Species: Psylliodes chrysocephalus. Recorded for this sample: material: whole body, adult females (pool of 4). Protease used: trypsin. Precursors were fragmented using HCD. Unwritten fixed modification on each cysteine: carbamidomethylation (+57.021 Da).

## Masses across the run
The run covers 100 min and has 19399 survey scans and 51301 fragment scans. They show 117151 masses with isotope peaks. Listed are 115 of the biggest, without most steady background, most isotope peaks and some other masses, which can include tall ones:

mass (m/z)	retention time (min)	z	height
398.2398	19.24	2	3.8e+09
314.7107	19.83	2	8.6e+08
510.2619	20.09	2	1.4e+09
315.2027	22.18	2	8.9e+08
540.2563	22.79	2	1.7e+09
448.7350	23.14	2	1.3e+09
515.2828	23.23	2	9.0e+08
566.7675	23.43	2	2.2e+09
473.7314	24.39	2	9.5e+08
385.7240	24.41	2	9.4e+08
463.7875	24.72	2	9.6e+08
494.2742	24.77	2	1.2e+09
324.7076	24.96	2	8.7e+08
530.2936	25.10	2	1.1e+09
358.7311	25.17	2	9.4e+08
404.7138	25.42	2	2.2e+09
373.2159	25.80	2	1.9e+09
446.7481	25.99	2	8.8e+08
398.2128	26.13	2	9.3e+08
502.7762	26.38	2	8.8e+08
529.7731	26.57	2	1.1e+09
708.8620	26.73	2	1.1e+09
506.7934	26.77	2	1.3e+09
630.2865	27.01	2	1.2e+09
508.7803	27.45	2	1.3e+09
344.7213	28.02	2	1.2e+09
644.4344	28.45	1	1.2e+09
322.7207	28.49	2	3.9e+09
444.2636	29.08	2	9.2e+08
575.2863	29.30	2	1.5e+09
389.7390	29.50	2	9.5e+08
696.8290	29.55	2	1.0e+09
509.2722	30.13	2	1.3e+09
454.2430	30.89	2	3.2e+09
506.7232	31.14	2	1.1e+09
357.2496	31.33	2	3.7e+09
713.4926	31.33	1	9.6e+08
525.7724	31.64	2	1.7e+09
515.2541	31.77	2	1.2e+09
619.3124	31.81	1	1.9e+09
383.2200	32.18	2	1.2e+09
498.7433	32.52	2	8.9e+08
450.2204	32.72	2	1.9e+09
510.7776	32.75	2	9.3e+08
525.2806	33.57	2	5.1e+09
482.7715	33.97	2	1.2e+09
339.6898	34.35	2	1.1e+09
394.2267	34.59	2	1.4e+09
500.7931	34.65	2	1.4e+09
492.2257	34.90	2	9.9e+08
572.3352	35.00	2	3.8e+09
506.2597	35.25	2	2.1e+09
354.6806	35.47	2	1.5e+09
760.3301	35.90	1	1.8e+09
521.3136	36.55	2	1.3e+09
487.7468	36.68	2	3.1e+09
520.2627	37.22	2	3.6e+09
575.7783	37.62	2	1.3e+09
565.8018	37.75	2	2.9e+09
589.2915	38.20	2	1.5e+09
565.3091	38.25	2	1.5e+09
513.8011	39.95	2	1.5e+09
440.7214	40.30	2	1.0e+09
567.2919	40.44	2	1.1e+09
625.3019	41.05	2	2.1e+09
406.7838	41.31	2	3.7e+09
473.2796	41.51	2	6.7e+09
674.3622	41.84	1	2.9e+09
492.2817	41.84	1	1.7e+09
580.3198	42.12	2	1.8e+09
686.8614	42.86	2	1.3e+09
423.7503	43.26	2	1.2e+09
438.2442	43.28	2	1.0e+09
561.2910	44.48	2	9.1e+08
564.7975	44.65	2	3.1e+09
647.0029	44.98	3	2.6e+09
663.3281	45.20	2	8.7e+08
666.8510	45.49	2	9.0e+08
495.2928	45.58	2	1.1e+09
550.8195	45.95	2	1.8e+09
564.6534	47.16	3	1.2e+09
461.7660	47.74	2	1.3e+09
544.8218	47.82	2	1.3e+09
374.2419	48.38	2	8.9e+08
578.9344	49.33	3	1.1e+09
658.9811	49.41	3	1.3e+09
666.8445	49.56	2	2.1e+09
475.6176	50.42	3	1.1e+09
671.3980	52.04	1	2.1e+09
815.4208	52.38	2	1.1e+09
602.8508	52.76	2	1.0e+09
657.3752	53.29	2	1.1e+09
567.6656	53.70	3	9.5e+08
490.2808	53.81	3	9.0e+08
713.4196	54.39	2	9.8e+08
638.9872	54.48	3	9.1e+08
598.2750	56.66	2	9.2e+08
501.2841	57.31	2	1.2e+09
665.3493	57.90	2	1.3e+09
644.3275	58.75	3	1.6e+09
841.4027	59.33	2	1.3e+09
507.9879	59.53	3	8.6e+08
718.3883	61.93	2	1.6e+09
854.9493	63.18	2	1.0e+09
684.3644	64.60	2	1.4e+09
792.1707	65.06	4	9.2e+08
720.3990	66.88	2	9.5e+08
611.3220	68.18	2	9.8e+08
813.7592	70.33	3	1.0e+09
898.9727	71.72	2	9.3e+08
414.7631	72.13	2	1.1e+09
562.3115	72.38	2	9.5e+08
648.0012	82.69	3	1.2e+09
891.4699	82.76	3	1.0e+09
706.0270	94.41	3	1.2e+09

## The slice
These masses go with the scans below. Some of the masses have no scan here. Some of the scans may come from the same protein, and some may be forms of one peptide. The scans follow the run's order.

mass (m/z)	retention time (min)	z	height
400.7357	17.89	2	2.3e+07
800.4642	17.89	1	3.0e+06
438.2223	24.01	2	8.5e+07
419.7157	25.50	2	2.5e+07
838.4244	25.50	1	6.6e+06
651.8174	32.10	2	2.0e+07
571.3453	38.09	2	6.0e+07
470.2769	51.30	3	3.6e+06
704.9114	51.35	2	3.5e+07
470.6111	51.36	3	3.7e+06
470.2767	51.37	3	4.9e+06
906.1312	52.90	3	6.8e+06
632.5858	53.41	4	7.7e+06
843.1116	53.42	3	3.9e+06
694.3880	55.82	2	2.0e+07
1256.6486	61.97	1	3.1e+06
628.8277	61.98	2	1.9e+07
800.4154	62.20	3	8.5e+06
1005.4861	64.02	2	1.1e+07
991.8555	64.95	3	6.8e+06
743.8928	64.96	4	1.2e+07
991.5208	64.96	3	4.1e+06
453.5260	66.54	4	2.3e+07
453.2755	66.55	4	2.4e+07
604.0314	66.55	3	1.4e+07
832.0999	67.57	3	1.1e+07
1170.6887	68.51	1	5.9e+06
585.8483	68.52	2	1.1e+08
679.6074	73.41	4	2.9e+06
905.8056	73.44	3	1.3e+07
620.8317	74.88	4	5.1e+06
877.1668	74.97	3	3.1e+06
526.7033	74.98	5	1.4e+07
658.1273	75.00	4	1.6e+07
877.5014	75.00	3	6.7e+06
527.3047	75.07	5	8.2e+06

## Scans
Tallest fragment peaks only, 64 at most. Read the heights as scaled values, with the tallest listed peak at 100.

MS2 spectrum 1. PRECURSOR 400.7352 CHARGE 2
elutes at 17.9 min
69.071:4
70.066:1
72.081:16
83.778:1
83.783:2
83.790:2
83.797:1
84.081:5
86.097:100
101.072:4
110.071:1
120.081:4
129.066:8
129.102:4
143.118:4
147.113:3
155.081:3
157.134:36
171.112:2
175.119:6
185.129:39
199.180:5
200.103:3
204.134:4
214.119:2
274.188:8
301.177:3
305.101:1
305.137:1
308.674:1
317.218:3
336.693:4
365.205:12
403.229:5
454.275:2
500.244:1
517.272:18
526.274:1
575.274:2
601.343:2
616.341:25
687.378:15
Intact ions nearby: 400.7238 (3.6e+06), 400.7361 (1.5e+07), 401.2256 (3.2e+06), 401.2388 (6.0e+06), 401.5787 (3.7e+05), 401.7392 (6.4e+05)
Annotated peaks:
ion	m/z
immonium L/I	86.097
b2	185.129
a2	157.134
y5	616.341
y4	517.272
immonium V	72.081
y6	687.378
y2	274.188
y1	175.119
y3	403.229
int. AV-CO	143.118
int. AV	171.112
int. VN	214.119
y5++	308.674
y4-NH3	500.244
Proposed peptide: IAVNEVR (prob. 99%)
Likely co-fragmented peptide: AGAFHLGK [z=2] - b2 129.066, y1 147.113, b3 200.103, y2 204.134, y3 317.218, y4 454.275, y5 601.343

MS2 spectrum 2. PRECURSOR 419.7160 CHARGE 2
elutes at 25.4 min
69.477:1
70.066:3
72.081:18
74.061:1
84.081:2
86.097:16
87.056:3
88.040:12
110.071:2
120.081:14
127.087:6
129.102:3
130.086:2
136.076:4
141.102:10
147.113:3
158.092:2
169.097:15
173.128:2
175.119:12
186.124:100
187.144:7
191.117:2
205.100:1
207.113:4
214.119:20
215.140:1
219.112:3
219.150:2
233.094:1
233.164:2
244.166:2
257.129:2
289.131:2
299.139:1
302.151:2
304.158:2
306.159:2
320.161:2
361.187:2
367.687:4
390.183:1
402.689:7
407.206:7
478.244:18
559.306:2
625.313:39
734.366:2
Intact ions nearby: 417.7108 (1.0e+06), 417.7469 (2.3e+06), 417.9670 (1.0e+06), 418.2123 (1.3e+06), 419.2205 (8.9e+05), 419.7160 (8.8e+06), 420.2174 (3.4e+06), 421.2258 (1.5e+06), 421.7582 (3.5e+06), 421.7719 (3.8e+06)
Annotated peaks:
ion	m/z
a2	186.124
y5	625.313
b2	214.119
immonium V	72.081
y4	478.244
immonium F	120.081
y1	175.119
y3	407.206
a1	87.056
int. FA	219.112
y2-NH3	289.131
b3	361.187
y5-H2O++	304.158
y1-NH3	158.092
y2	306.159
int. FAT-H2O	302.151
int. FAT	320.161
int. FA-CO	191.117
int. TM-CO	205.100
y3-NH3	390.183
immonium T	74.061
int. TM	233.094
Proposed peptide: NVFATMR (prob. 99%)

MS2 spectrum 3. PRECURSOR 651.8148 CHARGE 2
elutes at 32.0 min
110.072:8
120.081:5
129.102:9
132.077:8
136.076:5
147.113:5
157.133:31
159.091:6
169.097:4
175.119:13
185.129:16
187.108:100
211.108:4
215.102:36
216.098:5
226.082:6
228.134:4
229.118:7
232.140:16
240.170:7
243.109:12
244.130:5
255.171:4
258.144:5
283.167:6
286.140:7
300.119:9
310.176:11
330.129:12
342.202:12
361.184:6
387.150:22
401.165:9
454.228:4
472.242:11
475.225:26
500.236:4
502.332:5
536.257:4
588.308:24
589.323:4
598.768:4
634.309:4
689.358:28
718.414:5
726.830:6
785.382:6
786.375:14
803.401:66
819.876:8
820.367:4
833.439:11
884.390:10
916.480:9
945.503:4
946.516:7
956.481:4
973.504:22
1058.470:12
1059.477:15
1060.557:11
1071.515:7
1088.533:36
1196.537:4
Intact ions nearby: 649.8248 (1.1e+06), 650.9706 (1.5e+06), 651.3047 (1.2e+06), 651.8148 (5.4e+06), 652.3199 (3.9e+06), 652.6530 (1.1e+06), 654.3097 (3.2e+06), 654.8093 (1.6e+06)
Annotated peaks:
ion	m/z
a2	187.108
y7	803.401
b2	215.102
y10	1088.533
y6	689.358
y4	475.225
y5	588.308
b4	387.150
y9	973.504
y2	232.140
y7-NH3	786.375
y1	175.119
b3	330.129
a5	472.242
y8	916.480
int. DGL	286.140
y7-H2O	785.382
y3	361.184
int. NT	216.098
y10-NH3++	536.257
y9-NH3	956.481
b5	500.236
int. LN	228.134
Proposed peptide: DVDGLNTINEGR (prob. 90%)

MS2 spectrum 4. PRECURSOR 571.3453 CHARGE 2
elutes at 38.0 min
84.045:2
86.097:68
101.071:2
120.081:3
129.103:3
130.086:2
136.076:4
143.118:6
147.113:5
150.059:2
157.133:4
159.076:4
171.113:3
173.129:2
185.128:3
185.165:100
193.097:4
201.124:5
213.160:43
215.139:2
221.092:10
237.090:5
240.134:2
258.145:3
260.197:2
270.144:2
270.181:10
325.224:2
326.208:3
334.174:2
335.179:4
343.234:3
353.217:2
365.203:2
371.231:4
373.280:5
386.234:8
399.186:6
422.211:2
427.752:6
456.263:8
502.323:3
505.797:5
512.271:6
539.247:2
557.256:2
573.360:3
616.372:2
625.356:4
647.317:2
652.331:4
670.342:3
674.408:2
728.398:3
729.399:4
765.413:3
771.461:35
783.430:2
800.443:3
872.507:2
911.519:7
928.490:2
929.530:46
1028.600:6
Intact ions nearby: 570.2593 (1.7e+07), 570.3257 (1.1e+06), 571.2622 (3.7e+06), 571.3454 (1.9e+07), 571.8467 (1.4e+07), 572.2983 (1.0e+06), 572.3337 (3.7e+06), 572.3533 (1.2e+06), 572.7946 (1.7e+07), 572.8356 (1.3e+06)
Annotated peaks:
ion	m/z
a2	185.165
immonium L/I	86.097
y9	929.530
b2	213.160
y7	771.461
b3	270.181
y7++	386.234
y9-H2O++	456.263
y9-H2O	911.519
int. PTAEL	512.271
y10	1028.600
int. PTAE	399.186
y8-H2O++	427.752
y1	147.113
y3	373.280
y10-H2O++	505.797
b4	371.231
int. PTAELL	625.356
int. GT	159.076
int. VGT	258.145
y1-H2O	129.103
a4	343.234
y4	502.323
y5	573.360
y6	674.408
y2	260.197
y8	872.507
int. PTA	270.144
int. VGT-H2O	240.134
b4-H2O	353.217
immonium E-H2O	84.045
y1-NH3	130.086
Proposed peptide: IVGTPTAELLK (prob. 99%)

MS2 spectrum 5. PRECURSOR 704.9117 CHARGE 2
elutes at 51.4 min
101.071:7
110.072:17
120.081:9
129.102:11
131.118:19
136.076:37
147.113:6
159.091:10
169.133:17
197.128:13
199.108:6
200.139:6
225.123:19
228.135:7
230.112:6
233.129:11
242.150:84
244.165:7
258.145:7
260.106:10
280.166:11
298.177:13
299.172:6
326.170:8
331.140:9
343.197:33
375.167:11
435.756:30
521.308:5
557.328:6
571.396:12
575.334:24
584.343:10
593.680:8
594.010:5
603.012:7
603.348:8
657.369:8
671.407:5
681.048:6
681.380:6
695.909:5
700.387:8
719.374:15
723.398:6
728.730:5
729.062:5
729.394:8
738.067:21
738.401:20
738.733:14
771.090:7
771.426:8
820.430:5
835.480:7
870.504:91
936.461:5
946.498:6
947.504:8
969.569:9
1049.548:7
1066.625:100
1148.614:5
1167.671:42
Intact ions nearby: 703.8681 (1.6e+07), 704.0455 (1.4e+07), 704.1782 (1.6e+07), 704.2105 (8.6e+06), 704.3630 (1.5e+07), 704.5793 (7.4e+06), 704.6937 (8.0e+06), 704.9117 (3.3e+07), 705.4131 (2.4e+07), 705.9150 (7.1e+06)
Annotated peaks:
ion	m/z
y10	1066.625
y8	870.504
b2	242.150
y11	1167.671
b3	343.197
y8++	435.756
y11-H2O++	575.334
b2-NH3	225.123
int. PV-CO	169.133
int. PV	197.128
int. TPV	298.177
y5	571.396
int. TPV-H2O	280.166
y11++	584.343
y9	969.569
b3-NH3	326.170
immonium Q	101.071
b7	723.398
int. QT	230.112
int. TP	199.108
b5-H2O	521.308
precursor-H2O++	695.909
Proposed peptide: LQTPVPSDIVIAR (prob. 99%)

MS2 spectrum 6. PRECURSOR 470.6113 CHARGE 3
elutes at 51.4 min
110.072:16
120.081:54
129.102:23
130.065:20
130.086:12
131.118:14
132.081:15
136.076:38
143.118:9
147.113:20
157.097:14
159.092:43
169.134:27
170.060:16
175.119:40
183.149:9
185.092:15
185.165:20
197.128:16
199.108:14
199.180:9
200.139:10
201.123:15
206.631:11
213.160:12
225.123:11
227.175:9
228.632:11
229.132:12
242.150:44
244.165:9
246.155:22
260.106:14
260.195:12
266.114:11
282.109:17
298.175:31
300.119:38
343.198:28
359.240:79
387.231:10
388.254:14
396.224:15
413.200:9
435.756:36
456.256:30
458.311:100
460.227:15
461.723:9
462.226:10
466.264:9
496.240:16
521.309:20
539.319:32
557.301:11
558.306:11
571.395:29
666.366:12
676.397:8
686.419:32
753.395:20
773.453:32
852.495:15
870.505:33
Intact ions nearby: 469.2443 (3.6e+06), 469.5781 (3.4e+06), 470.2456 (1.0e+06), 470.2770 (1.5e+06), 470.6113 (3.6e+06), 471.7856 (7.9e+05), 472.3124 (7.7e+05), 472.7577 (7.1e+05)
Annotated peaks:
ion	m/z
y4	458.311
y3	359.240
b2	242.150
y1	175.119
int. PSD	300.119
y8++	435.756
y8	870.505
y6	686.419
b5	539.319
y7	773.453
int. TPV	298.175
y5	571.395
b3	343.198
int. PV-CO	169.134
y2	246.155
b5-H2O	521.309
int. IV-CO	185.165
int. PSD-H2O	282.109
int. PVPSD	496.240
int. PV	197.128
y8-H2O	852.495
int. PS	185.092
int. TP	199.108
int. PS-CO	157.097
int. IV	213.160
y2-NH3	229.132
b2-NH3	225.123
y7++	387.231
int. PSDI	413.200
Proposed peptide: LQTPVPSDIVIAR selected as M+1 (prob. 99%)

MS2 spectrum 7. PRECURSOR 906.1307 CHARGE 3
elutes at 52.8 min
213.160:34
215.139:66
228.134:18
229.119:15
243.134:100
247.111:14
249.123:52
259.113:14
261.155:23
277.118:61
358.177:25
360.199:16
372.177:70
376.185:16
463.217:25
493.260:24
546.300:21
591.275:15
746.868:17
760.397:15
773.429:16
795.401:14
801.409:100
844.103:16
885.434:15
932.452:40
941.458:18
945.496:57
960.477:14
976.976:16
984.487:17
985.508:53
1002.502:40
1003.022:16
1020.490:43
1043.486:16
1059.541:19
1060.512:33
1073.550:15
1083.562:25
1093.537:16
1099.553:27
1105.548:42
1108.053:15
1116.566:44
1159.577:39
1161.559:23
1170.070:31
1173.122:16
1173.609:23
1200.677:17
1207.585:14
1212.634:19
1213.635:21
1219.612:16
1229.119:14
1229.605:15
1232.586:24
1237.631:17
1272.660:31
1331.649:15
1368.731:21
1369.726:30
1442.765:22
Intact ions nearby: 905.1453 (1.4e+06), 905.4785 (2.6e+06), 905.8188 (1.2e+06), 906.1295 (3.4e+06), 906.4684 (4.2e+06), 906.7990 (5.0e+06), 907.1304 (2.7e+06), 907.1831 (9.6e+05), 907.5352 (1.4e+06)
Annotated peaks:
ion	m/z
y7	801.409
b2	243.134
b3	372.177
a2	215.139
y17++	945.496
y20++	1116.566
b9-H2O	1020.490
y8	932.452
y10	1159.577
int. IV	213.160
y9	1060.512
y11	1272.660
y12-NH3 isotope	1369.726
y4	463.217
y3-H2O	358.177
y2	261.155
y13	1442.765
y12-NH3	1368.731
y19++	1059.541
int. LN	228.134
y22++	1237.631
y3	376.185
b22-H2O++	1219.612
y21++	1173.122
y9-NH3	1043.486
b12	1331.649
y5	591.275
y20-NH3++	1108.053
y22-NH3++	1229.119
Proposed peptide: LEELNNNPNVHGIIVQMPLQSDNK (prob. 99%)
Likely co-fragmented peptide: EFVEGLSAGLNHEVTEGGDNLSVGQR [z=3] - b2 277.118, y3 360.199, y5 546.300, y7 773.429, y10 1002.502, y12 1232.586

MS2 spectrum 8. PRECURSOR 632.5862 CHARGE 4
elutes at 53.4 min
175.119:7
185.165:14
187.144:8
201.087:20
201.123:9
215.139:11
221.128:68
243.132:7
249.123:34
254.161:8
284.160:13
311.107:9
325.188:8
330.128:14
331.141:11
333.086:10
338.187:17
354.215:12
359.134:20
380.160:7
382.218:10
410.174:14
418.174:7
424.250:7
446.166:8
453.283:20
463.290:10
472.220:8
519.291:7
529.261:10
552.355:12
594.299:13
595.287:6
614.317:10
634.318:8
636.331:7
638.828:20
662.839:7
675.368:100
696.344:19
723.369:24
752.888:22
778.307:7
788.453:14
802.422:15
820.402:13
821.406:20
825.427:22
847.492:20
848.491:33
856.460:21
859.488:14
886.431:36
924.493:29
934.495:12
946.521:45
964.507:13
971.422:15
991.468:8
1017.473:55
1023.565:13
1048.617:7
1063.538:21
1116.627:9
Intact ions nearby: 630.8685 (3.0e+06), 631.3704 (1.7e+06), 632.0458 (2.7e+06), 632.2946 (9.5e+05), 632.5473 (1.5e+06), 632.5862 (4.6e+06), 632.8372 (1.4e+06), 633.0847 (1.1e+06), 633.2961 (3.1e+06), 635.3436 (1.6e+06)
Annotated peaks:
ion	m/z
y6	675.368
y9	946.521
b9	924.493
b8	825.427
y14++	752.888
b3	359.134
y12++	638.828
y13++	696.344
y6++	338.187
y15++	802.422
y8	859.488
y7	788.453
y19++	964.507
b10	1023.565
int. KPGA	354.215
a3	331.141
int. DCG	333.086
y4	463.290
int. PDSTK	529.261
y11	1116.627
b4	472.220
int. PGAV	325.188
int. CGIS	418.174
Proposed peptide: GDWIKPGAVVIDCGISAIPDSTKK (prob. 99%)
Likely co-fragmented peptide: TFMYSLNDFK [z=2] - b2 249.123, y5 636.331, y6 723.369, y7 886.431, y8 1017.473

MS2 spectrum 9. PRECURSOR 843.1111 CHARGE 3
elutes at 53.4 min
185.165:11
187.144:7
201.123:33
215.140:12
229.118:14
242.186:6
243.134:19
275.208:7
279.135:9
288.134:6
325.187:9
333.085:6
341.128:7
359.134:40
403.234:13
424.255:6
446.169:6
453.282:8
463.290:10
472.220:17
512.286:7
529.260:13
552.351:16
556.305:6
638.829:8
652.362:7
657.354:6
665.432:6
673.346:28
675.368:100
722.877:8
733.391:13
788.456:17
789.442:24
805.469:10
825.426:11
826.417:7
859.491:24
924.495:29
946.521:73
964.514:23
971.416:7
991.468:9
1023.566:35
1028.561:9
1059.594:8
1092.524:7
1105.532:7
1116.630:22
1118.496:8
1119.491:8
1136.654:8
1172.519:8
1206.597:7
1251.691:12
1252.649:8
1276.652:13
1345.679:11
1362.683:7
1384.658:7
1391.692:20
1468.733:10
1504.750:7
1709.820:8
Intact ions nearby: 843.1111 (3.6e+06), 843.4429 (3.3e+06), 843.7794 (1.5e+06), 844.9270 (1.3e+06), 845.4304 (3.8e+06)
Same neutral mass as scan 8, in a different charge state and at about the same time. Recurring here: scan 8's y4, y6, y7, y8, y9, y11, y12++ and y19++.
Annotated peaks:
ion	m/z
y6	675.368
y9	946.521
b3	359.134
b10	1023.566
int. IS	201.123
b9	924.495
y8	859.491
y19++	964.514
y11	1116.630
y13	1391.692
b4	472.220
y7	788.456
int. ID	229.118
int. PDSTK	529.260
y12	1276.652
b12	1251.691
b8	825.426
b14	1468.733
y4	463.290
int. PGAV	325.187
y20++	1028.561
b11	1136.654
y12++	638.829
y10	1059.594
y14	1504.750
b3-H2O	341.128
b10++	512.286
y2	275.208
b16-NH3++	826.417
int. IDCG	446.169
y6-H2O	657.354
int. IK	242.186
int. DCG	333.085
int. PGAVV	424.255
Proposed peptide: GDWIKPGAVVIDCGISAIPDSTKK (prob. 99%)

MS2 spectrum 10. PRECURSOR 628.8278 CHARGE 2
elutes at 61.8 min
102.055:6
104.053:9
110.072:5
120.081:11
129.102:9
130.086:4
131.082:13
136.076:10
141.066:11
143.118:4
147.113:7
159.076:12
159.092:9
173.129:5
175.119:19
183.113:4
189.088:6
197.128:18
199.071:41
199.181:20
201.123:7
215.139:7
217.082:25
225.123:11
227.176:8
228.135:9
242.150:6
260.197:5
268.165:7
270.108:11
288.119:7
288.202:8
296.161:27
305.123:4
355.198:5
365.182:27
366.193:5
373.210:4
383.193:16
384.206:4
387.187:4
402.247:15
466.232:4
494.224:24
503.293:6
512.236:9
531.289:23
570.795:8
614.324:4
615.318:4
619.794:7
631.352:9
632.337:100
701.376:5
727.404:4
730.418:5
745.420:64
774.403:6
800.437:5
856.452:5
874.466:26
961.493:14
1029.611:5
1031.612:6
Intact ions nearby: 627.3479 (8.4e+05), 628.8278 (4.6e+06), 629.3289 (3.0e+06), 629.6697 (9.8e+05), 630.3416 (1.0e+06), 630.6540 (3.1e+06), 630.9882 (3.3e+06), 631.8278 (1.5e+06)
Annotated peaks:
ion	m/z
y5	632.337
y6	745.420
int. SE-H2O	199.071
b3	296.161
b4-H2O	365.182
y7	874.466
int. SE	217.082
b5-H2O	494.224
y4	531.289
y1	175.119
a2	197.128
b4	383.193
y3	402.247
y8	961.493
int. AS-CO	131.082
int. AS	159.076
int. ASE-H2O	270.108
b2	225.123
int. AS-H2O	141.066
b5	512.236
int. NL	228.135
y2	288.202
int. IT	215.139
int. ASE	288.119
a3	268.165
immonium E	102.055
int. SE-CO	189.088
y7-H2O	856.452
a4	355.198
y6++	373.210
y6-H2O	727.404
y5-H2O	614.324
Proposed peptide: (-17.03)-QIASEITENLR (prob. 99%)

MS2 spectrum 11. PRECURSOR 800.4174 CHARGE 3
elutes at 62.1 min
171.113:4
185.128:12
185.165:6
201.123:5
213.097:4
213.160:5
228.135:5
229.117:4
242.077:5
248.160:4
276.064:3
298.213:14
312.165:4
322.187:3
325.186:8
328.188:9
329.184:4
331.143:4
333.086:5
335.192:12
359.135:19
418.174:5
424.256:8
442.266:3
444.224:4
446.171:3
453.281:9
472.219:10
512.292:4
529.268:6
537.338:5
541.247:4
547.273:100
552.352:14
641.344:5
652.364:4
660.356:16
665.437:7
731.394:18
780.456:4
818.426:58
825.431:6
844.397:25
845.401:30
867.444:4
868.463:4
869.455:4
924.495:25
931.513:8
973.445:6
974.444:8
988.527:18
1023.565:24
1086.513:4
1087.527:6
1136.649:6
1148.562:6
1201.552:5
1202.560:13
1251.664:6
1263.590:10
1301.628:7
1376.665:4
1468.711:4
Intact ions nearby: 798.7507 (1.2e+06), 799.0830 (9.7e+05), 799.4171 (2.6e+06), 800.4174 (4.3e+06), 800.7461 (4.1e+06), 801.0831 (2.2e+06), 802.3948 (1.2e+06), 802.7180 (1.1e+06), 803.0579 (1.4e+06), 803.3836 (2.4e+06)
Against scan 9, this peptide measures about 128.08 Da lighter. The peaks in common include scan 9's b4, b8, b9, b10, b10++, b11, b12 and b14. Moved by the same mass: scan 9's y8 to 731.394 (y7 here), y9 to 818.426 (y8 here), y10 to 931.513 (y9 here), y11 to 988.527 (y10 here), y12 to 1148.562 (y11 here).
Annotated peaks:
ion	m/z
y5	547.273
y8	818.426
b9	924.495
b10	1023.565
b3	359.135
y10	988.527
y7	731.394
y6	660.356
y3	335.192
int. AI	185.128
y12	1263.590
b4	472.219
int. VID	328.188
y9	931.513
int. PGAV	325.186
int. PGAVV	424.256
y11	1148.562
b11	1136.649
y5-H2O	529.268
b12	1251.664
b8	825.431
int. VI-CO	185.165
int. GAV	228.135
int. PGAVVI	537.338
int. IS	201.123
int. CGIS	418.174
int. DCG	333.086
int. VI	213.160
int. ID	229.117
b10++	512.292
b14	1468.711
int. AV	171.113
a3	331.143
a4	444.224
y13	1376.665
y2	248.160
int. GISA	329.184
int. DC	276.064
int. IDCG	446.171
Proposed peptide: GDWIKPGAVVIDCGISAIPDSTK (prob. 99%)

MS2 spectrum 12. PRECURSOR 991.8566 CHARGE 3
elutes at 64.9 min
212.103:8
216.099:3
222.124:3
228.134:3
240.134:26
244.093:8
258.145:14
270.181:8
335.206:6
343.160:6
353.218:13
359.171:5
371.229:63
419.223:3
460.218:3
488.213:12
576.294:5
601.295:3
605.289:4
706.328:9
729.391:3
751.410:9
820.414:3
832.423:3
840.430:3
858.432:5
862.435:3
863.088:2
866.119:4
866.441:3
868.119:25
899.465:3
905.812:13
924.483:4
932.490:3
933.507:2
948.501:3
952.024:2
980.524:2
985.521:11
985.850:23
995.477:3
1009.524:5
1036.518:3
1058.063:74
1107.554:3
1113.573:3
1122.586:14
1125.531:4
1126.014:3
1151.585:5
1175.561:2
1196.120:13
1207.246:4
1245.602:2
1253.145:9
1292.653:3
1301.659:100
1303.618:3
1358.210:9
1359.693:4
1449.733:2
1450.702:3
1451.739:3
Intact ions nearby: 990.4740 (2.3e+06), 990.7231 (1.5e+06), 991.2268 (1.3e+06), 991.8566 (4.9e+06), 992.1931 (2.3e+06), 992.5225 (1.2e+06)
Annotated peaks:
ion	m/z
y23++	1301.659
y19++	1058.063
b3	371.229
b2-H2O	240.134
y23+++	868.119
precursor-NH3+++	985.850
b2	258.145
y20++	1122.586
b3-H2O	353.218
y24+++	905.812
y21++	1196.120
int. PNFE	488.213
precursor-H2O+++	985.521
y6	751.410
y22++	1253.145
y24++	1358.210
int. PN	212.103
y9++	576.294
int. PNF	359.171
y9	1151.585
b7	858.432
y16++	924.483
y23-H2O++	1292.653
int. QV	228.134
y8	995.477
b7-H2O	840.430
y25+++	948.501
y7	866.441
y14++	832.423
b6	729.391
y20-H2O++	1113.573
Proposed peptide: EKLPNFEPGLAILQVGDREDSNVYIR selected as M+1 (prob. 99%)

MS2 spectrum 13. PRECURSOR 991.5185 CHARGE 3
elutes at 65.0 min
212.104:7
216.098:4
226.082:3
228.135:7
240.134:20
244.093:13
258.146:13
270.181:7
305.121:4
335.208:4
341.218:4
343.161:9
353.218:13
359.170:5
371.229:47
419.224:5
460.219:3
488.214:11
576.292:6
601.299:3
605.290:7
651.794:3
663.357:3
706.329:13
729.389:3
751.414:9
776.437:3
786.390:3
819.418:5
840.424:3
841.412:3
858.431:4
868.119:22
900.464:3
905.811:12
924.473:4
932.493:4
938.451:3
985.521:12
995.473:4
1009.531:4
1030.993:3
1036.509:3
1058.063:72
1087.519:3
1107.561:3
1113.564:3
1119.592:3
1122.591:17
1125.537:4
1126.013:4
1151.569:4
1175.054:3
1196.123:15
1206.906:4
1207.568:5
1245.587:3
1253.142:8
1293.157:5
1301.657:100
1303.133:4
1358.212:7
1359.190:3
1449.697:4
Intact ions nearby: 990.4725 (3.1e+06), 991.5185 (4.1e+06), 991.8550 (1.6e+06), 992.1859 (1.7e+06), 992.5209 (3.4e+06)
Annotated peaks:
ion	m/z
y23++	1301.657
y19++	1058.063
b3	371.229
b2-H2O	240.134
y20++	1122.591
y21++	1196.123
b3-H2O	353.218
b2	258.146
y24+++	905.811
precursor-H2O+++	985.521
int. PNFE	488.214
y6	751.414
y22++	1253.142
y24++	1358.212
int. PN	212.104
int. QV	228.135
y9++	576.292
y23-NH3++	1293.157
int. PNF	359.170
y18++	1009.531
int. LQV	341.218
y16++	924.473
y8	995.473
b7	858.431
y9	1151.569
b8-NH3	938.451
b7-H2O	840.424
b7-NH3	841.412
b6	729.389
y20-H2O++	1113.564
Proposed peptide: EKLPNFEPGLAILQVGDREDSNVYIR (prob. 90%)

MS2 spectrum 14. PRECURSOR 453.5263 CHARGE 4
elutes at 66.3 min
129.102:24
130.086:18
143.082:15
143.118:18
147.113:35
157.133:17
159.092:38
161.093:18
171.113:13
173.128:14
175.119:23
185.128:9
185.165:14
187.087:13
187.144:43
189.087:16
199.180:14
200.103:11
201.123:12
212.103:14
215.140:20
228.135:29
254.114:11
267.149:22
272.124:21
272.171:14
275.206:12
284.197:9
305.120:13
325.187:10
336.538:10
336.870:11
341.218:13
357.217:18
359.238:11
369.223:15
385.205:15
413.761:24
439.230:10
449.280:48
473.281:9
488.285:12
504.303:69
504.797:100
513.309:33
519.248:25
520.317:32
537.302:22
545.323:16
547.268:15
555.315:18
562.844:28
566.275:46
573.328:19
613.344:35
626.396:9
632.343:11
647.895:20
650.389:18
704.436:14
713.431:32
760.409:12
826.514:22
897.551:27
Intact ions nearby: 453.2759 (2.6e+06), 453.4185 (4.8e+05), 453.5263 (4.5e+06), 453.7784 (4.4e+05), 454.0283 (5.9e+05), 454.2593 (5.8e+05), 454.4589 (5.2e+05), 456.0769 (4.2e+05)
Annotated peaks:
ion	m/z
y9-NH3++	504.797
y9-H2O++	504.303
y8++	449.280
int. TL-CO	187.144
y1	147.113
y9++	513.309
y6	713.431
int. VQ	228.135
y10++	562.844
y8	897.551
y7++	413.761
y1-H2O	129.102
y7	826.514
b3-H2O	272.124
int. TL	215.140
y12++	647.895
b6	573.328
y6++	357.217
y1-NH3	130.086
int. LG-CO	143.118
b6-H2O	555.315
a2	161.093
int. AL-CO	157.133
b2	189.087
b4-H2O	385.205
int. LS-CO	173.128
y13++	704.436
int. LG	171.113
int. LVQ	341.218
y2	275.206
int. LS	201.123
int. QA	200.103
int. LSTH	439.230
y5	626.396
int. AL	185.128
int. LLG	284.197
Proposed peptide: STTLLGLVQALSTHLKK selected as M+1 (prob. 99%)

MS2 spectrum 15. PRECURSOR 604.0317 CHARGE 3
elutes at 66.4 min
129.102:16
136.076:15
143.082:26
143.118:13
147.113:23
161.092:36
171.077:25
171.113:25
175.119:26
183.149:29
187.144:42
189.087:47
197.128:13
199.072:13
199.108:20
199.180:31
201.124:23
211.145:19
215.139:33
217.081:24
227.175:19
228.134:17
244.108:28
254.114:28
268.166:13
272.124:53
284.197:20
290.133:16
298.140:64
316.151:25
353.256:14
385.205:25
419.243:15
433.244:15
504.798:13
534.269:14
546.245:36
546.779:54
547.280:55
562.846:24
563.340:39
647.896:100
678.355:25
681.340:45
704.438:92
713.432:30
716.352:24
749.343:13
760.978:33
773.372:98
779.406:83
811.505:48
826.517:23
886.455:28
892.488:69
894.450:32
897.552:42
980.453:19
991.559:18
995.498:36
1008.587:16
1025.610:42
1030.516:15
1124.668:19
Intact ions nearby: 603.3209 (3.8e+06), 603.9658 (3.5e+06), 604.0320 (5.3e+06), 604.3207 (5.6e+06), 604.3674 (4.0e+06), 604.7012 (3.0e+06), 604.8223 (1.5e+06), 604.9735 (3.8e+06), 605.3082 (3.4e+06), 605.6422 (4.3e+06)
Annotated peaks:
ion	m/z
y12++	647.896
y13++	704.438
b3-H2O	272.124
y15++	811.505
b2	189.087
y8	897.552
y9	1025.610
a2	161.092
y14++	760.978
y6	713.432
b4-H2O	385.205
b2-H2O	171.077
y10++	562.846
y1	147.113
y7	826.517
int. LLG	284.197
b3	290.133
y9-NH3	1008.587
y1-H2O	129.102
y9-NH3++	504.798
Proposed peptide: STTLLGLVQALSTHLKK (prob. 99%)

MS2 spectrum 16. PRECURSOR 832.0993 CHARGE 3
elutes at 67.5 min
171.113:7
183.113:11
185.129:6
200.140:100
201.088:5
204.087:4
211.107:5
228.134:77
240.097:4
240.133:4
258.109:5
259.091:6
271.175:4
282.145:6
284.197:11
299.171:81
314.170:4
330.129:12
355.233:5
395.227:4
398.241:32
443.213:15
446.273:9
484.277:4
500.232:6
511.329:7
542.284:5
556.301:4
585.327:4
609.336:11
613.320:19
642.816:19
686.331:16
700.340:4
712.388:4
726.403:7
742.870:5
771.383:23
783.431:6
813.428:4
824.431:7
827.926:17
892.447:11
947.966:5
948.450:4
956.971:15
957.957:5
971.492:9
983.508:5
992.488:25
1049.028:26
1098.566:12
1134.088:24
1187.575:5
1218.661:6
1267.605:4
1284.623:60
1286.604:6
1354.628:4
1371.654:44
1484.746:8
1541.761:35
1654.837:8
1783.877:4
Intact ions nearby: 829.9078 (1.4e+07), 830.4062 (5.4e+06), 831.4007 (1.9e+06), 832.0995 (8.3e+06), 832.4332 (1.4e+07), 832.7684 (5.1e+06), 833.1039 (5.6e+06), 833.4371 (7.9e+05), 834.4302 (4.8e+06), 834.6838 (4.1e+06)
Annotated peaks:
ion	m/z
a2	200.140
b3	299.171
b2	228.134
y11	1284.623
y12	1371.654
y14	1541.761
b4	398.241
y19++	1049.028
y18++	992.488
y21++	1134.088
y14++	771.383
y11++	642.816
y15++	827.926
y12++	686.331
int. LAEE	443.213
y17++	956.971
y20++	1098.566
int. AEE	330.129
y5	609.336
int. IAV	284.197
y16++	892.447
y8	971.492
y4	446.273
y13	1484.746
y15	1654.837
y7	824.431
int. AV	171.113
b5	511.329
b3-NH3	282.145
int. EE	259.091
int. IA	185.129
int. AE	201.088
y10	1187.575
int. AVLA	355.233
y17-H2O++	947.966
y13++	742.870
b2-NH3	211.107
y11-NH3	1267.605
a3	271.175
y17-NH3++	948.450
int. LAE	314.170
y12-NH3	1354.628
y16	1783.877
Proposed peptide: NIAVLAEEIGLSPSEFSQYGNKK (prob. 99%)

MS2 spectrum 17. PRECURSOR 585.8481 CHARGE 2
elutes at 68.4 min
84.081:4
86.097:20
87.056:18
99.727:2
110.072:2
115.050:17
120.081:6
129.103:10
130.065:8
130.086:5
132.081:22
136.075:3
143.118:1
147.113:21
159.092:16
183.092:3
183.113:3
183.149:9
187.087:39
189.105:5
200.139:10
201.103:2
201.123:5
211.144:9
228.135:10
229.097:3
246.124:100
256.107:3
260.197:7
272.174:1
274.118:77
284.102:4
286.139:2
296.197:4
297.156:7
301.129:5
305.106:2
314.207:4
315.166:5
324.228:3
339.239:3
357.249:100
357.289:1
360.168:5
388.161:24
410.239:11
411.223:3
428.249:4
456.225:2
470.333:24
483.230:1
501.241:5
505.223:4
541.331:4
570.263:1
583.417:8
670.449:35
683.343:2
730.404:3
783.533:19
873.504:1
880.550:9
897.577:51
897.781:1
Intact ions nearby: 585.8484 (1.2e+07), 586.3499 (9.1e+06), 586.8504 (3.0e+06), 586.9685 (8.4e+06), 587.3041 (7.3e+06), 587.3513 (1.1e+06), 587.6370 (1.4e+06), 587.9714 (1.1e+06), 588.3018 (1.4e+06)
Annotated peaks:
ion	m/z
y3	357.249
a2	246.124
b2	274.118
y8	897.577
y6	670.449
y4	470.333
b3	388.161
y1	147.113
immonium L/I	86.097
y7	783.533
immonium N	87.056
immonium W	159.092
int. NL-CO	200.139
int. NL	228.135
y1-H2O	129.103
y8-NH3	880.550
int. LP	211.144
int. LP-CO	183.149
y5	583.417
int. NLS-H2O	297.156
y2	260.197
a3	360.168
b4	501.241
y1-NH3	130.086
int. WN	301.129
int. LS	201.123
int. NLS	315.166
int. NLSI	428.249
int. LSI	314.207
int. LSI-H2O	296.197
immonium K-NH3	84.081
y3-H2O	339.239
int. LS-H2O	183.113
b2-H2O	256.107
int. ILP	324.228
b4-H2O	483.230
b5-H2O	570.263
Proposed peptide: SWNLSILPLK (prob. 99%)

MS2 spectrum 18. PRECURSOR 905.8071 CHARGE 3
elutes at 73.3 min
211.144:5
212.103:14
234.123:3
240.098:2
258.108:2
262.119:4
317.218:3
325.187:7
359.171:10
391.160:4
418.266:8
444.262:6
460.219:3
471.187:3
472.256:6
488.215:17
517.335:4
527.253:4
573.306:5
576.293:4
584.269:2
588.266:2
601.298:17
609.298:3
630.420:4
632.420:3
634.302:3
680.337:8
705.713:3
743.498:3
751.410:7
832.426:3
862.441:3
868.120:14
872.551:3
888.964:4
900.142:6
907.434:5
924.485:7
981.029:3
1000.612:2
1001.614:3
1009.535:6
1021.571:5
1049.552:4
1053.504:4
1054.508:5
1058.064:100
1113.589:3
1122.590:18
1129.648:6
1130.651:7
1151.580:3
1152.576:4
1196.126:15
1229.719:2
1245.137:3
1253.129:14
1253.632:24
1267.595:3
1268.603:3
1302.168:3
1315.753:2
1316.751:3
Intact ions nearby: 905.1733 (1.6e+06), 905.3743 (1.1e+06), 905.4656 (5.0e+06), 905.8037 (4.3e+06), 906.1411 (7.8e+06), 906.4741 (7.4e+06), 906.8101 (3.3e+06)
Compared with scan 13, this peptide measures about 257.13 Da lighter. Shared peaks include scan 13's y6, y9, y9++, y16++, y18++, y19++, y20++ and y21++. Shifted by that mass: that scan's b6 to 472.256 (b4 here), b7 to 601.298 (b5 here).
Annotated peaks:
ion	m/z
y19++	1058.064
y20++	1122.590
int. PNFE	488.215
b5	601.298
y21++	1196.126
y23+++	868.120
int. PN	212.103
int. PNF	359.171
b6-H2O	680.337
y6	751.410
y16++	924.485
b3	325.187
b4	472.256
a4	444.262
y18++	1009.535
a5	573.306
b2	211.144
int. NF	262.119
y15++	888.964
int. NFE	391.160
y19-NH3++	1049.552
y9++	576.293
y20-H2O++	1113.589
y14++	832.426
y9	1151.580
y17++	981.029
int. NF-CO	234.123
b5-NH3	584.269
Proposed peptide: LPNFEPGLAILQVGDREDSNVYIR (prob. 90%)
Likely co-fragmented peptide: ASIHAEAPEFVDMSVEQEILVTGIK [z=3] - y3 317.218, y4 418.266, y5 517.335, b6 609.298, y6 630.420, y7 743.498, y8 872.551, b10 1053.504, y10 1129.648, b11 1152.576, b12 1267.595, y12 1315.753

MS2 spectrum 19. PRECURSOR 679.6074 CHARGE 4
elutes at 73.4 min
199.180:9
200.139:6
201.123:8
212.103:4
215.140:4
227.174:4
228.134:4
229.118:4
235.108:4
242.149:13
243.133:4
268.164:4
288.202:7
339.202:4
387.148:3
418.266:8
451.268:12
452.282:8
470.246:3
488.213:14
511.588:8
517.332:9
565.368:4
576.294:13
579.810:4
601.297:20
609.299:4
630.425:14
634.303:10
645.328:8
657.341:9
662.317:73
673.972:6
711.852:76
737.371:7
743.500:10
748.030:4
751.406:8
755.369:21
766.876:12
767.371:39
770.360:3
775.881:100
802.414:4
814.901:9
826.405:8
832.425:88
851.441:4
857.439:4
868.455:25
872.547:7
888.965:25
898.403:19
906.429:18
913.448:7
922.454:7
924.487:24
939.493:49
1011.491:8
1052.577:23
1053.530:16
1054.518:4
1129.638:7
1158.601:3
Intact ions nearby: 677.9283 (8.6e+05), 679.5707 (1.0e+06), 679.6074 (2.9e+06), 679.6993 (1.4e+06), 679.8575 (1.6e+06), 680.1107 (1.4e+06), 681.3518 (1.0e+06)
The same neutral mass as scan 18, in a different charge state and at about the same time. Shared peaks include that scan's b5, y6, y9++, y14++, y15++ and y16++.
Annotated peaks:
ion	m/z
y13++	775.881
y14++	832.425
y12++	711.852
y11++	662.317
b9	939.493
y13-NH3++	767.371
y15++	888.965
b8	868.455
y16++	924.487
b10	1052.577
b7	755.369
b5	601.297
int. PNFE	488.213
int. LQ	242.149
y9++	576.294
y13-H2O++	766.876
y3	451.268
int. IL-CO	199.180
y6	751.406
y2	288.202
int. QV-CO	200.139
int. PGL	268.164
int. IL	227.174
int. QV	228.134
int. PGLAIL	565.368
int. PGLA	339.202
int. PN	212.103
Proposed peptide: LPNFEPGLAILQVGDREDSNVYIR (prob. 98%)

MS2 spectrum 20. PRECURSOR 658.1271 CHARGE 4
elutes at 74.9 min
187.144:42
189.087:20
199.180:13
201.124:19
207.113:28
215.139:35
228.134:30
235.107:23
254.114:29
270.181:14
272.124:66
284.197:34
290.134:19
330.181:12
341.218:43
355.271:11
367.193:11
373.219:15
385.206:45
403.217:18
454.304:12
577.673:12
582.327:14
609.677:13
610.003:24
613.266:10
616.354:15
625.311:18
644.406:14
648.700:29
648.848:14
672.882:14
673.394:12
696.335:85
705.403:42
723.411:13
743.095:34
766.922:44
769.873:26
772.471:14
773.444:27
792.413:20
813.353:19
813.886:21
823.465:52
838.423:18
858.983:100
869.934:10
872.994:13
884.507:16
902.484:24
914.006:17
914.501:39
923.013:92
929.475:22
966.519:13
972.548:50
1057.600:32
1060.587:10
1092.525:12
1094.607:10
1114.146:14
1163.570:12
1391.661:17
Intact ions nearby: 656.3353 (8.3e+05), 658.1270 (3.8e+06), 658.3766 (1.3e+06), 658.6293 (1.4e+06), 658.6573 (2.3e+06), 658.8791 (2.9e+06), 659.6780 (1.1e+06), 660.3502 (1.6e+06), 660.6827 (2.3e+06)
Compared with scan 15, this peptide measures about 819.41 Da heavier. Recurring here: scan 15's b2 and b3. Moved by the same mass, divided by the ion's charge: scan 15's y1 to 966.519 (y8 here), y10++ to 972.548 (y17++ here), y12++ to 1057.600 (y19++ here), y13++ to 1114.146 (y20++ here).
Annotated peaks:
ion	m/z
y15++	858.983
y16++	923.013
b3-H2O	272.124
y14++	823.465
y17++	972.548
b4-H2O	385.206
y13++	766.922
int. LVQ	341.218
int. TL-CO	187.144
y19+++	705.403
y16-NH3++	914.501
int. TL	215.139
y20+++	743.095
int. LLG	284.197
y19++	1057.600
int. VQ	228.134
y17+++	648.700
b2	189.087
b3	290.134
int. LS	201.124
b4	403.217
y5	625.311
y7	838.423
y16-H2O++	914.006
y20++	1114.146
int. GLV	270.181
y11++	672.882
y8	966.519
y12++	723.411
y9	1094.607
Proposed peptide: STTLLGLVQALSTHLKKNVFATMR (prob. 99%)

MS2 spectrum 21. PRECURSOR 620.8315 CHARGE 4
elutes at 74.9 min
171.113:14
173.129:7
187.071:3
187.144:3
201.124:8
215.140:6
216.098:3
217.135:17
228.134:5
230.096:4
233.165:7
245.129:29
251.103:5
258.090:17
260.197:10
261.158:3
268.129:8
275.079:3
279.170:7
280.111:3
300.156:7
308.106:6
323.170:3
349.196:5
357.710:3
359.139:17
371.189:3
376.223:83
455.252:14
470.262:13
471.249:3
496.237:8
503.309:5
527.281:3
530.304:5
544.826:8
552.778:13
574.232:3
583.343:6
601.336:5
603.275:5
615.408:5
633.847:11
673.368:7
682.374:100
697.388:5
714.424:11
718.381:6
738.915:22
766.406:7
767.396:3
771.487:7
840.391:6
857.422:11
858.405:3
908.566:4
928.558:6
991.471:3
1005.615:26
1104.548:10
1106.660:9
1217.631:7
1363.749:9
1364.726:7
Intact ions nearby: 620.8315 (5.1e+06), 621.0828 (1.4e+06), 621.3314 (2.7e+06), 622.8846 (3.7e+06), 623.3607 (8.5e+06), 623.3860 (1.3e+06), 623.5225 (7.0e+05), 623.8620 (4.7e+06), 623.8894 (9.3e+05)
Annotated peaks:
ion	m/z
y12++	682.374
y9	1005.615
y13++	738.915
int. PCT	359.139
int. PC	258.090
b2	171.113
y12+++	455.252
b5	470.262
y11++	633.847
b8	857.422
y2	260.197
y10	1106.660
y12	1363.749
y10-H2O++	544.826
y12-H2O++	673.368
int. IGE	300.156
int. FL-CO	233.165
b6	583.343
int. CF	308.106
b8-NH3	840.391
y9++	503.309
b7	697.388
int. LN	228.134
y5	615.408
int. PC-CO	230.096
y8	908.566
int. CF-CO	280.111
y3++	187.144
int. NC	275.079
int. FL	261.158
int. GE	187.071
Proposed peptide: VAIGELNCFLPCTPHGVIELIK (prob. 99%)

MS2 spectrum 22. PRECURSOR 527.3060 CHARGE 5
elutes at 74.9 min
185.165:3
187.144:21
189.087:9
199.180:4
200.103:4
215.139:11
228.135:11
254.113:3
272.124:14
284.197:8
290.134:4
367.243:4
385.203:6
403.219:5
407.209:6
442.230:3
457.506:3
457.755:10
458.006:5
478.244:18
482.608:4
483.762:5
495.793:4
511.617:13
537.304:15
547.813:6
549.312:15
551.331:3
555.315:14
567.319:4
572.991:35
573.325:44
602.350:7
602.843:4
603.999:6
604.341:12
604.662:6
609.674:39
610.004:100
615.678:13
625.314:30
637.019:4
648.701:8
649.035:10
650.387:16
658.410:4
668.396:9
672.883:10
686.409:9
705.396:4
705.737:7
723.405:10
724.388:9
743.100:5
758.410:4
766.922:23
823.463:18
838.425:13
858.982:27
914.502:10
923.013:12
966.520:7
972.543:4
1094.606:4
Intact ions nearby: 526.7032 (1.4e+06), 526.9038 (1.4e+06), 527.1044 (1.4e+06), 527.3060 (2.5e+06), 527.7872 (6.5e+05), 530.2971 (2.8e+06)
Annotated peaks:
ion	m/z
b6	573.325
y15+++	572.991
y5	625.314
y15++	858.982
y13++	766.922
int. TL-CO	187.144
y4	478.244
y14++	823.463
y14+++	549.312
b6-H2O	555.315
b3-H2O	272.124
y13+++	511.617
y7	838.425
y16+++	615.678
y16++	923.013
int. TL	215.139
int. VQ	228.135
y17+++ isotope	649.035
y11++	672.883
y16-NH3++	914.502
y12++	723.405
b7	686.409
y6	724.388
b2	189.087
b7-H2O	668.396
int. LLG	284.197
y17+++	648.701
y19+++ isotope	705.737
y8	966.520
y3	407.209
y9++	547.813
y8++	483.762
b4	403.219
y20+++	743.100
y19+++	705.396
y17++	972.543
y9	1094.606
b3	290.134
int. QA	200.103
y13-NH3++	758.410
a7	658.410
y12+++	482.608
Proposed peptide: STTLLGLVQALSTHLKKNVFATMR selected as M+3 (prob. 99%)

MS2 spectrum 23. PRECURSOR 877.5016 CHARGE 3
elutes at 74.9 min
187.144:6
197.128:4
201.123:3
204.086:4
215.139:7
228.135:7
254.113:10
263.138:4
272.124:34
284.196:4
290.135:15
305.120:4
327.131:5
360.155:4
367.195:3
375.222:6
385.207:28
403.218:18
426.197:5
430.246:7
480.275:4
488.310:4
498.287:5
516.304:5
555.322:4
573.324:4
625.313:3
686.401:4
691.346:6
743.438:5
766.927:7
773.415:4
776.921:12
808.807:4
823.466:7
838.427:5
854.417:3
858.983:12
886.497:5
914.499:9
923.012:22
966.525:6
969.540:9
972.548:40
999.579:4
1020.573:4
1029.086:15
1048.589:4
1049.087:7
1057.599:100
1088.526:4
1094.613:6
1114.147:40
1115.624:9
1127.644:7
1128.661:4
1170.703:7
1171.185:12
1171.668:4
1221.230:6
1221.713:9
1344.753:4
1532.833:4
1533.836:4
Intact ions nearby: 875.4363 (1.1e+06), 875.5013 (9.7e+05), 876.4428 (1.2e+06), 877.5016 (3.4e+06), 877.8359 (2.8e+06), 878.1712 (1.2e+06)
Annotated peaks:
ion	m/z
y19++	1057.599
y20++	1114.147
y17++	972.548
b3-H2O	272.124
b4-H2O	385.207
y16++	923.012
b4	403.218
y18++	1029.086
b3	290.135
y15++	858.983
y16-NH3++	914.499
int. VQ	228.135
int. TL	215.139
y13++	766.927
y14++	823.466
y19-NH3++	1049.087
a4	375.222
y9	1094.613
int. TL-CO	187.144
y8	966.525
b5-H2O	498.287
y7	838.427
b5	516.304
b6-H2O	555.322
b6	573.324
a5	488.310
y13 isotope	1533.836
b7	686.401
y13	1532.833
int. LLG	284.196
y18-NH3++	1020.573
y19-H2O++	1048.589
y11	1344.753
int. TL-H2O	197.128
int. LS	201.123
y5	625.313
Proposed peptide: STTLLGLVQALSTHLKKNVFATMR selected as M+1 (prob. 99%)

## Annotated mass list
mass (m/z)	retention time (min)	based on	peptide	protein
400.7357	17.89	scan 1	IAVNEVR	C-1-tetrahydrofolate synthase, cytoplasmic (A0A9P0GLG2)
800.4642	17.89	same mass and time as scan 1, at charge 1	IAVNEVR	C-1-tetrahydrofolate synthase, cytoplasmic (A0A9P0GLG2)
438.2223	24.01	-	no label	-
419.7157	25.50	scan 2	NVFATMR	C-1-tetrahydrofolate synthase, cytoplasmic (A0A9P0GLG2)
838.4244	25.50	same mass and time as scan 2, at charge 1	NVFATMR	C-1-tetrahydrofolate synthase, cytoplasmic (A0A9P0GLG2)
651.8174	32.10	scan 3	DVDGLNTINEGR	C-1-tetrahydrofolate synthase, cytoplasmic (A0A9P0GLG2)
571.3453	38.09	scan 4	IVGTPTAELLK	C-1-tetrahydrofolate synthase, cytoplasmic (A0A9P0GLG2)
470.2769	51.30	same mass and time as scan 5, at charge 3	LQTPVPSDIVIAR	C-1-tetrahydrofolate synthase, cytoplasmic (A0A9P0GLG2)
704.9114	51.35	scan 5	LQTPVPSDIVIAR	C-1-tetrahydrofolate synthase, cytoplasmic (A0A9P0GLG2)
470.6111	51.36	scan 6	LQTPVPSDIVIAR selected as M+1	C-1-tetrahydrofolate synthase, cytoplasmic (A0A9P0GLG2)
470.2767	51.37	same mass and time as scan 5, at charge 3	LQTPVPSDIVIAR	C-1-tetrahydrofolate synthase, cytoplasmic (A0A9P0GLG2)
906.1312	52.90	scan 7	LEELNNNPNVHGIIVQMPLQSDNK	C-1-tetrahydrofolate synthase, cytoplasmic (A0A9P0GLG2)
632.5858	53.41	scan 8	GDWIKPGAVVIDCGISAIPDSTKK	C-1-tetrahydrofolate synthase, cytoplasmic (A0A9P0GLG2)
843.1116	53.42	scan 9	GDWIKPGAVVIDCGISAIPDSTKK	C-1-tetrahydrofolate synthase, cytoplasmic (A0A9P0GLG2)
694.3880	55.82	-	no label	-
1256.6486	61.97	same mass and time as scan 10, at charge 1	(-17.03)-QIASEITENLR	C-1-tetrahydrofolate synthase, cytoplasmic (A0A9P0GLG2)
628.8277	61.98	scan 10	(-17.03)-QIASEITENLR	C-1-tetrahydrofolate synthase, cytoplasmic (A0A9P0GLG2)
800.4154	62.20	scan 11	GDWIKPGAVVIDCGISAIPDSTK	C-1-tetrahydrofolate synthase, cytoplasmic (A0A9P0GLG2)
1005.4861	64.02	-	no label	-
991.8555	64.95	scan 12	EKLPNFEPGLAILQVGDREDSNVYIR selected as M+1	C-1-tetrahydrofolate synthase, cytoplasmic (A0A9P0GLG2)
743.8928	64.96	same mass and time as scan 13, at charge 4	EKLPNFEPGLAILQVGDREDSNVYIR	C-1-tetrahydrofolate synthase, cytoplasmic (A0A9P0GLG2)
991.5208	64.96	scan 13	EKLPNFEPGLAILQVGDREDSNVYIR	C-1-tetrahydrofolate synthase, cytoplasmic (A0A9P0GLG2)
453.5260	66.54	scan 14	STTLLGLVQALSTHLKK selected as M+1	C-1-tetrahydrofolate synthase, cytoplasmic (A0A9P0GLG2)
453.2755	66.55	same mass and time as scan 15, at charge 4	STTLLGLVQALSTHLKK	C-1-tetrahydrofolate synthase, cytoplasmic (A0A9P0GLG2)
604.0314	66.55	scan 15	STTLLGLVQALSTHLKK	C-1-tetrahydrofolate synthase, cytoplasmic (A0A9P0GLG2)
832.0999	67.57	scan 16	NIAVLAEEIGLSPSEFSQYGNKK	C-1-tetrahydrofolate synthase, cytoplasmic (A0A9P0GLG2)
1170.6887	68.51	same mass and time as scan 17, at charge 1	SWNLSILPLK	C-1-tetrahydrofolate synthase, cytoplasmic (A0A9P0GLG2)
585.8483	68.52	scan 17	SWNLSILPLK	C-1-tetrahydrofolate synthase, cytoplasmic (A0A9P0GLG2)
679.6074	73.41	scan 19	LPNFEPGLAILQVGDREDSNVYIR	C-1-tetrahydrofolate synthase, cytoplasmic (A0A9P0GLG2)
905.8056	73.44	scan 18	LPNFEPGLAILQVGDREDSNVYIR	C-1-tetrahydrofolate synthase, cytoplasmic (A0A9P0GLG2)
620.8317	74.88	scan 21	VAIGELNCFLPCTPHGVIELIK	C-1-tetrahydrofolate synthase, cytoplasmic (A0A9P0GLG2)
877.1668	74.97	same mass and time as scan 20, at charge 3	STTLLGLVQALSTHLKKNVFATMR	C-1-tetrahydrofolate synthase, cytoplasmic (A0A9P0GLG2)
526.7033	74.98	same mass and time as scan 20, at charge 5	STTLLGLVQALSTHLKKNVFATMR	C-1-tetrahydrofolate synthase, cytoplasmic (A0A9P0GLG2)
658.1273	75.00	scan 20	STTLLGLVQALSTHLKKNVFATMR	C-1-tetrahydrofolate synthase, cytoplasmic (A0A9P0GLG2)
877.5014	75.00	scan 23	STTLLGLVQALSTHLKKNVFATMR selected as M+1	C-1-tetrahydrofolate synthase, cytoplasmic (A0A9P0GLG2)
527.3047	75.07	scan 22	STTLLGLVQALSTHLKKNVFATMR selected as M+3	C-1-tetrahydrofolate synthase, cytoplasmic (A0A9P0GLG2)

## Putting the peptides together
- Scans 1, 2, 3, 4, 5, 6, 7, 8, 9, 10, 11, 12, 13, 14, 15, 16, 17, 18, 19, 20, 21, 22 and 23: 16 peptides of C-1-tetrahydrofolate synthase, cytoplasmic (PSYICH_LOCUS15104, A0A9P0GLG2). These scans cover residues 42-85, 116-139, 154-187, 206-216, 254-277, 332-354, 360-382 and 417-440 of its 965 residues.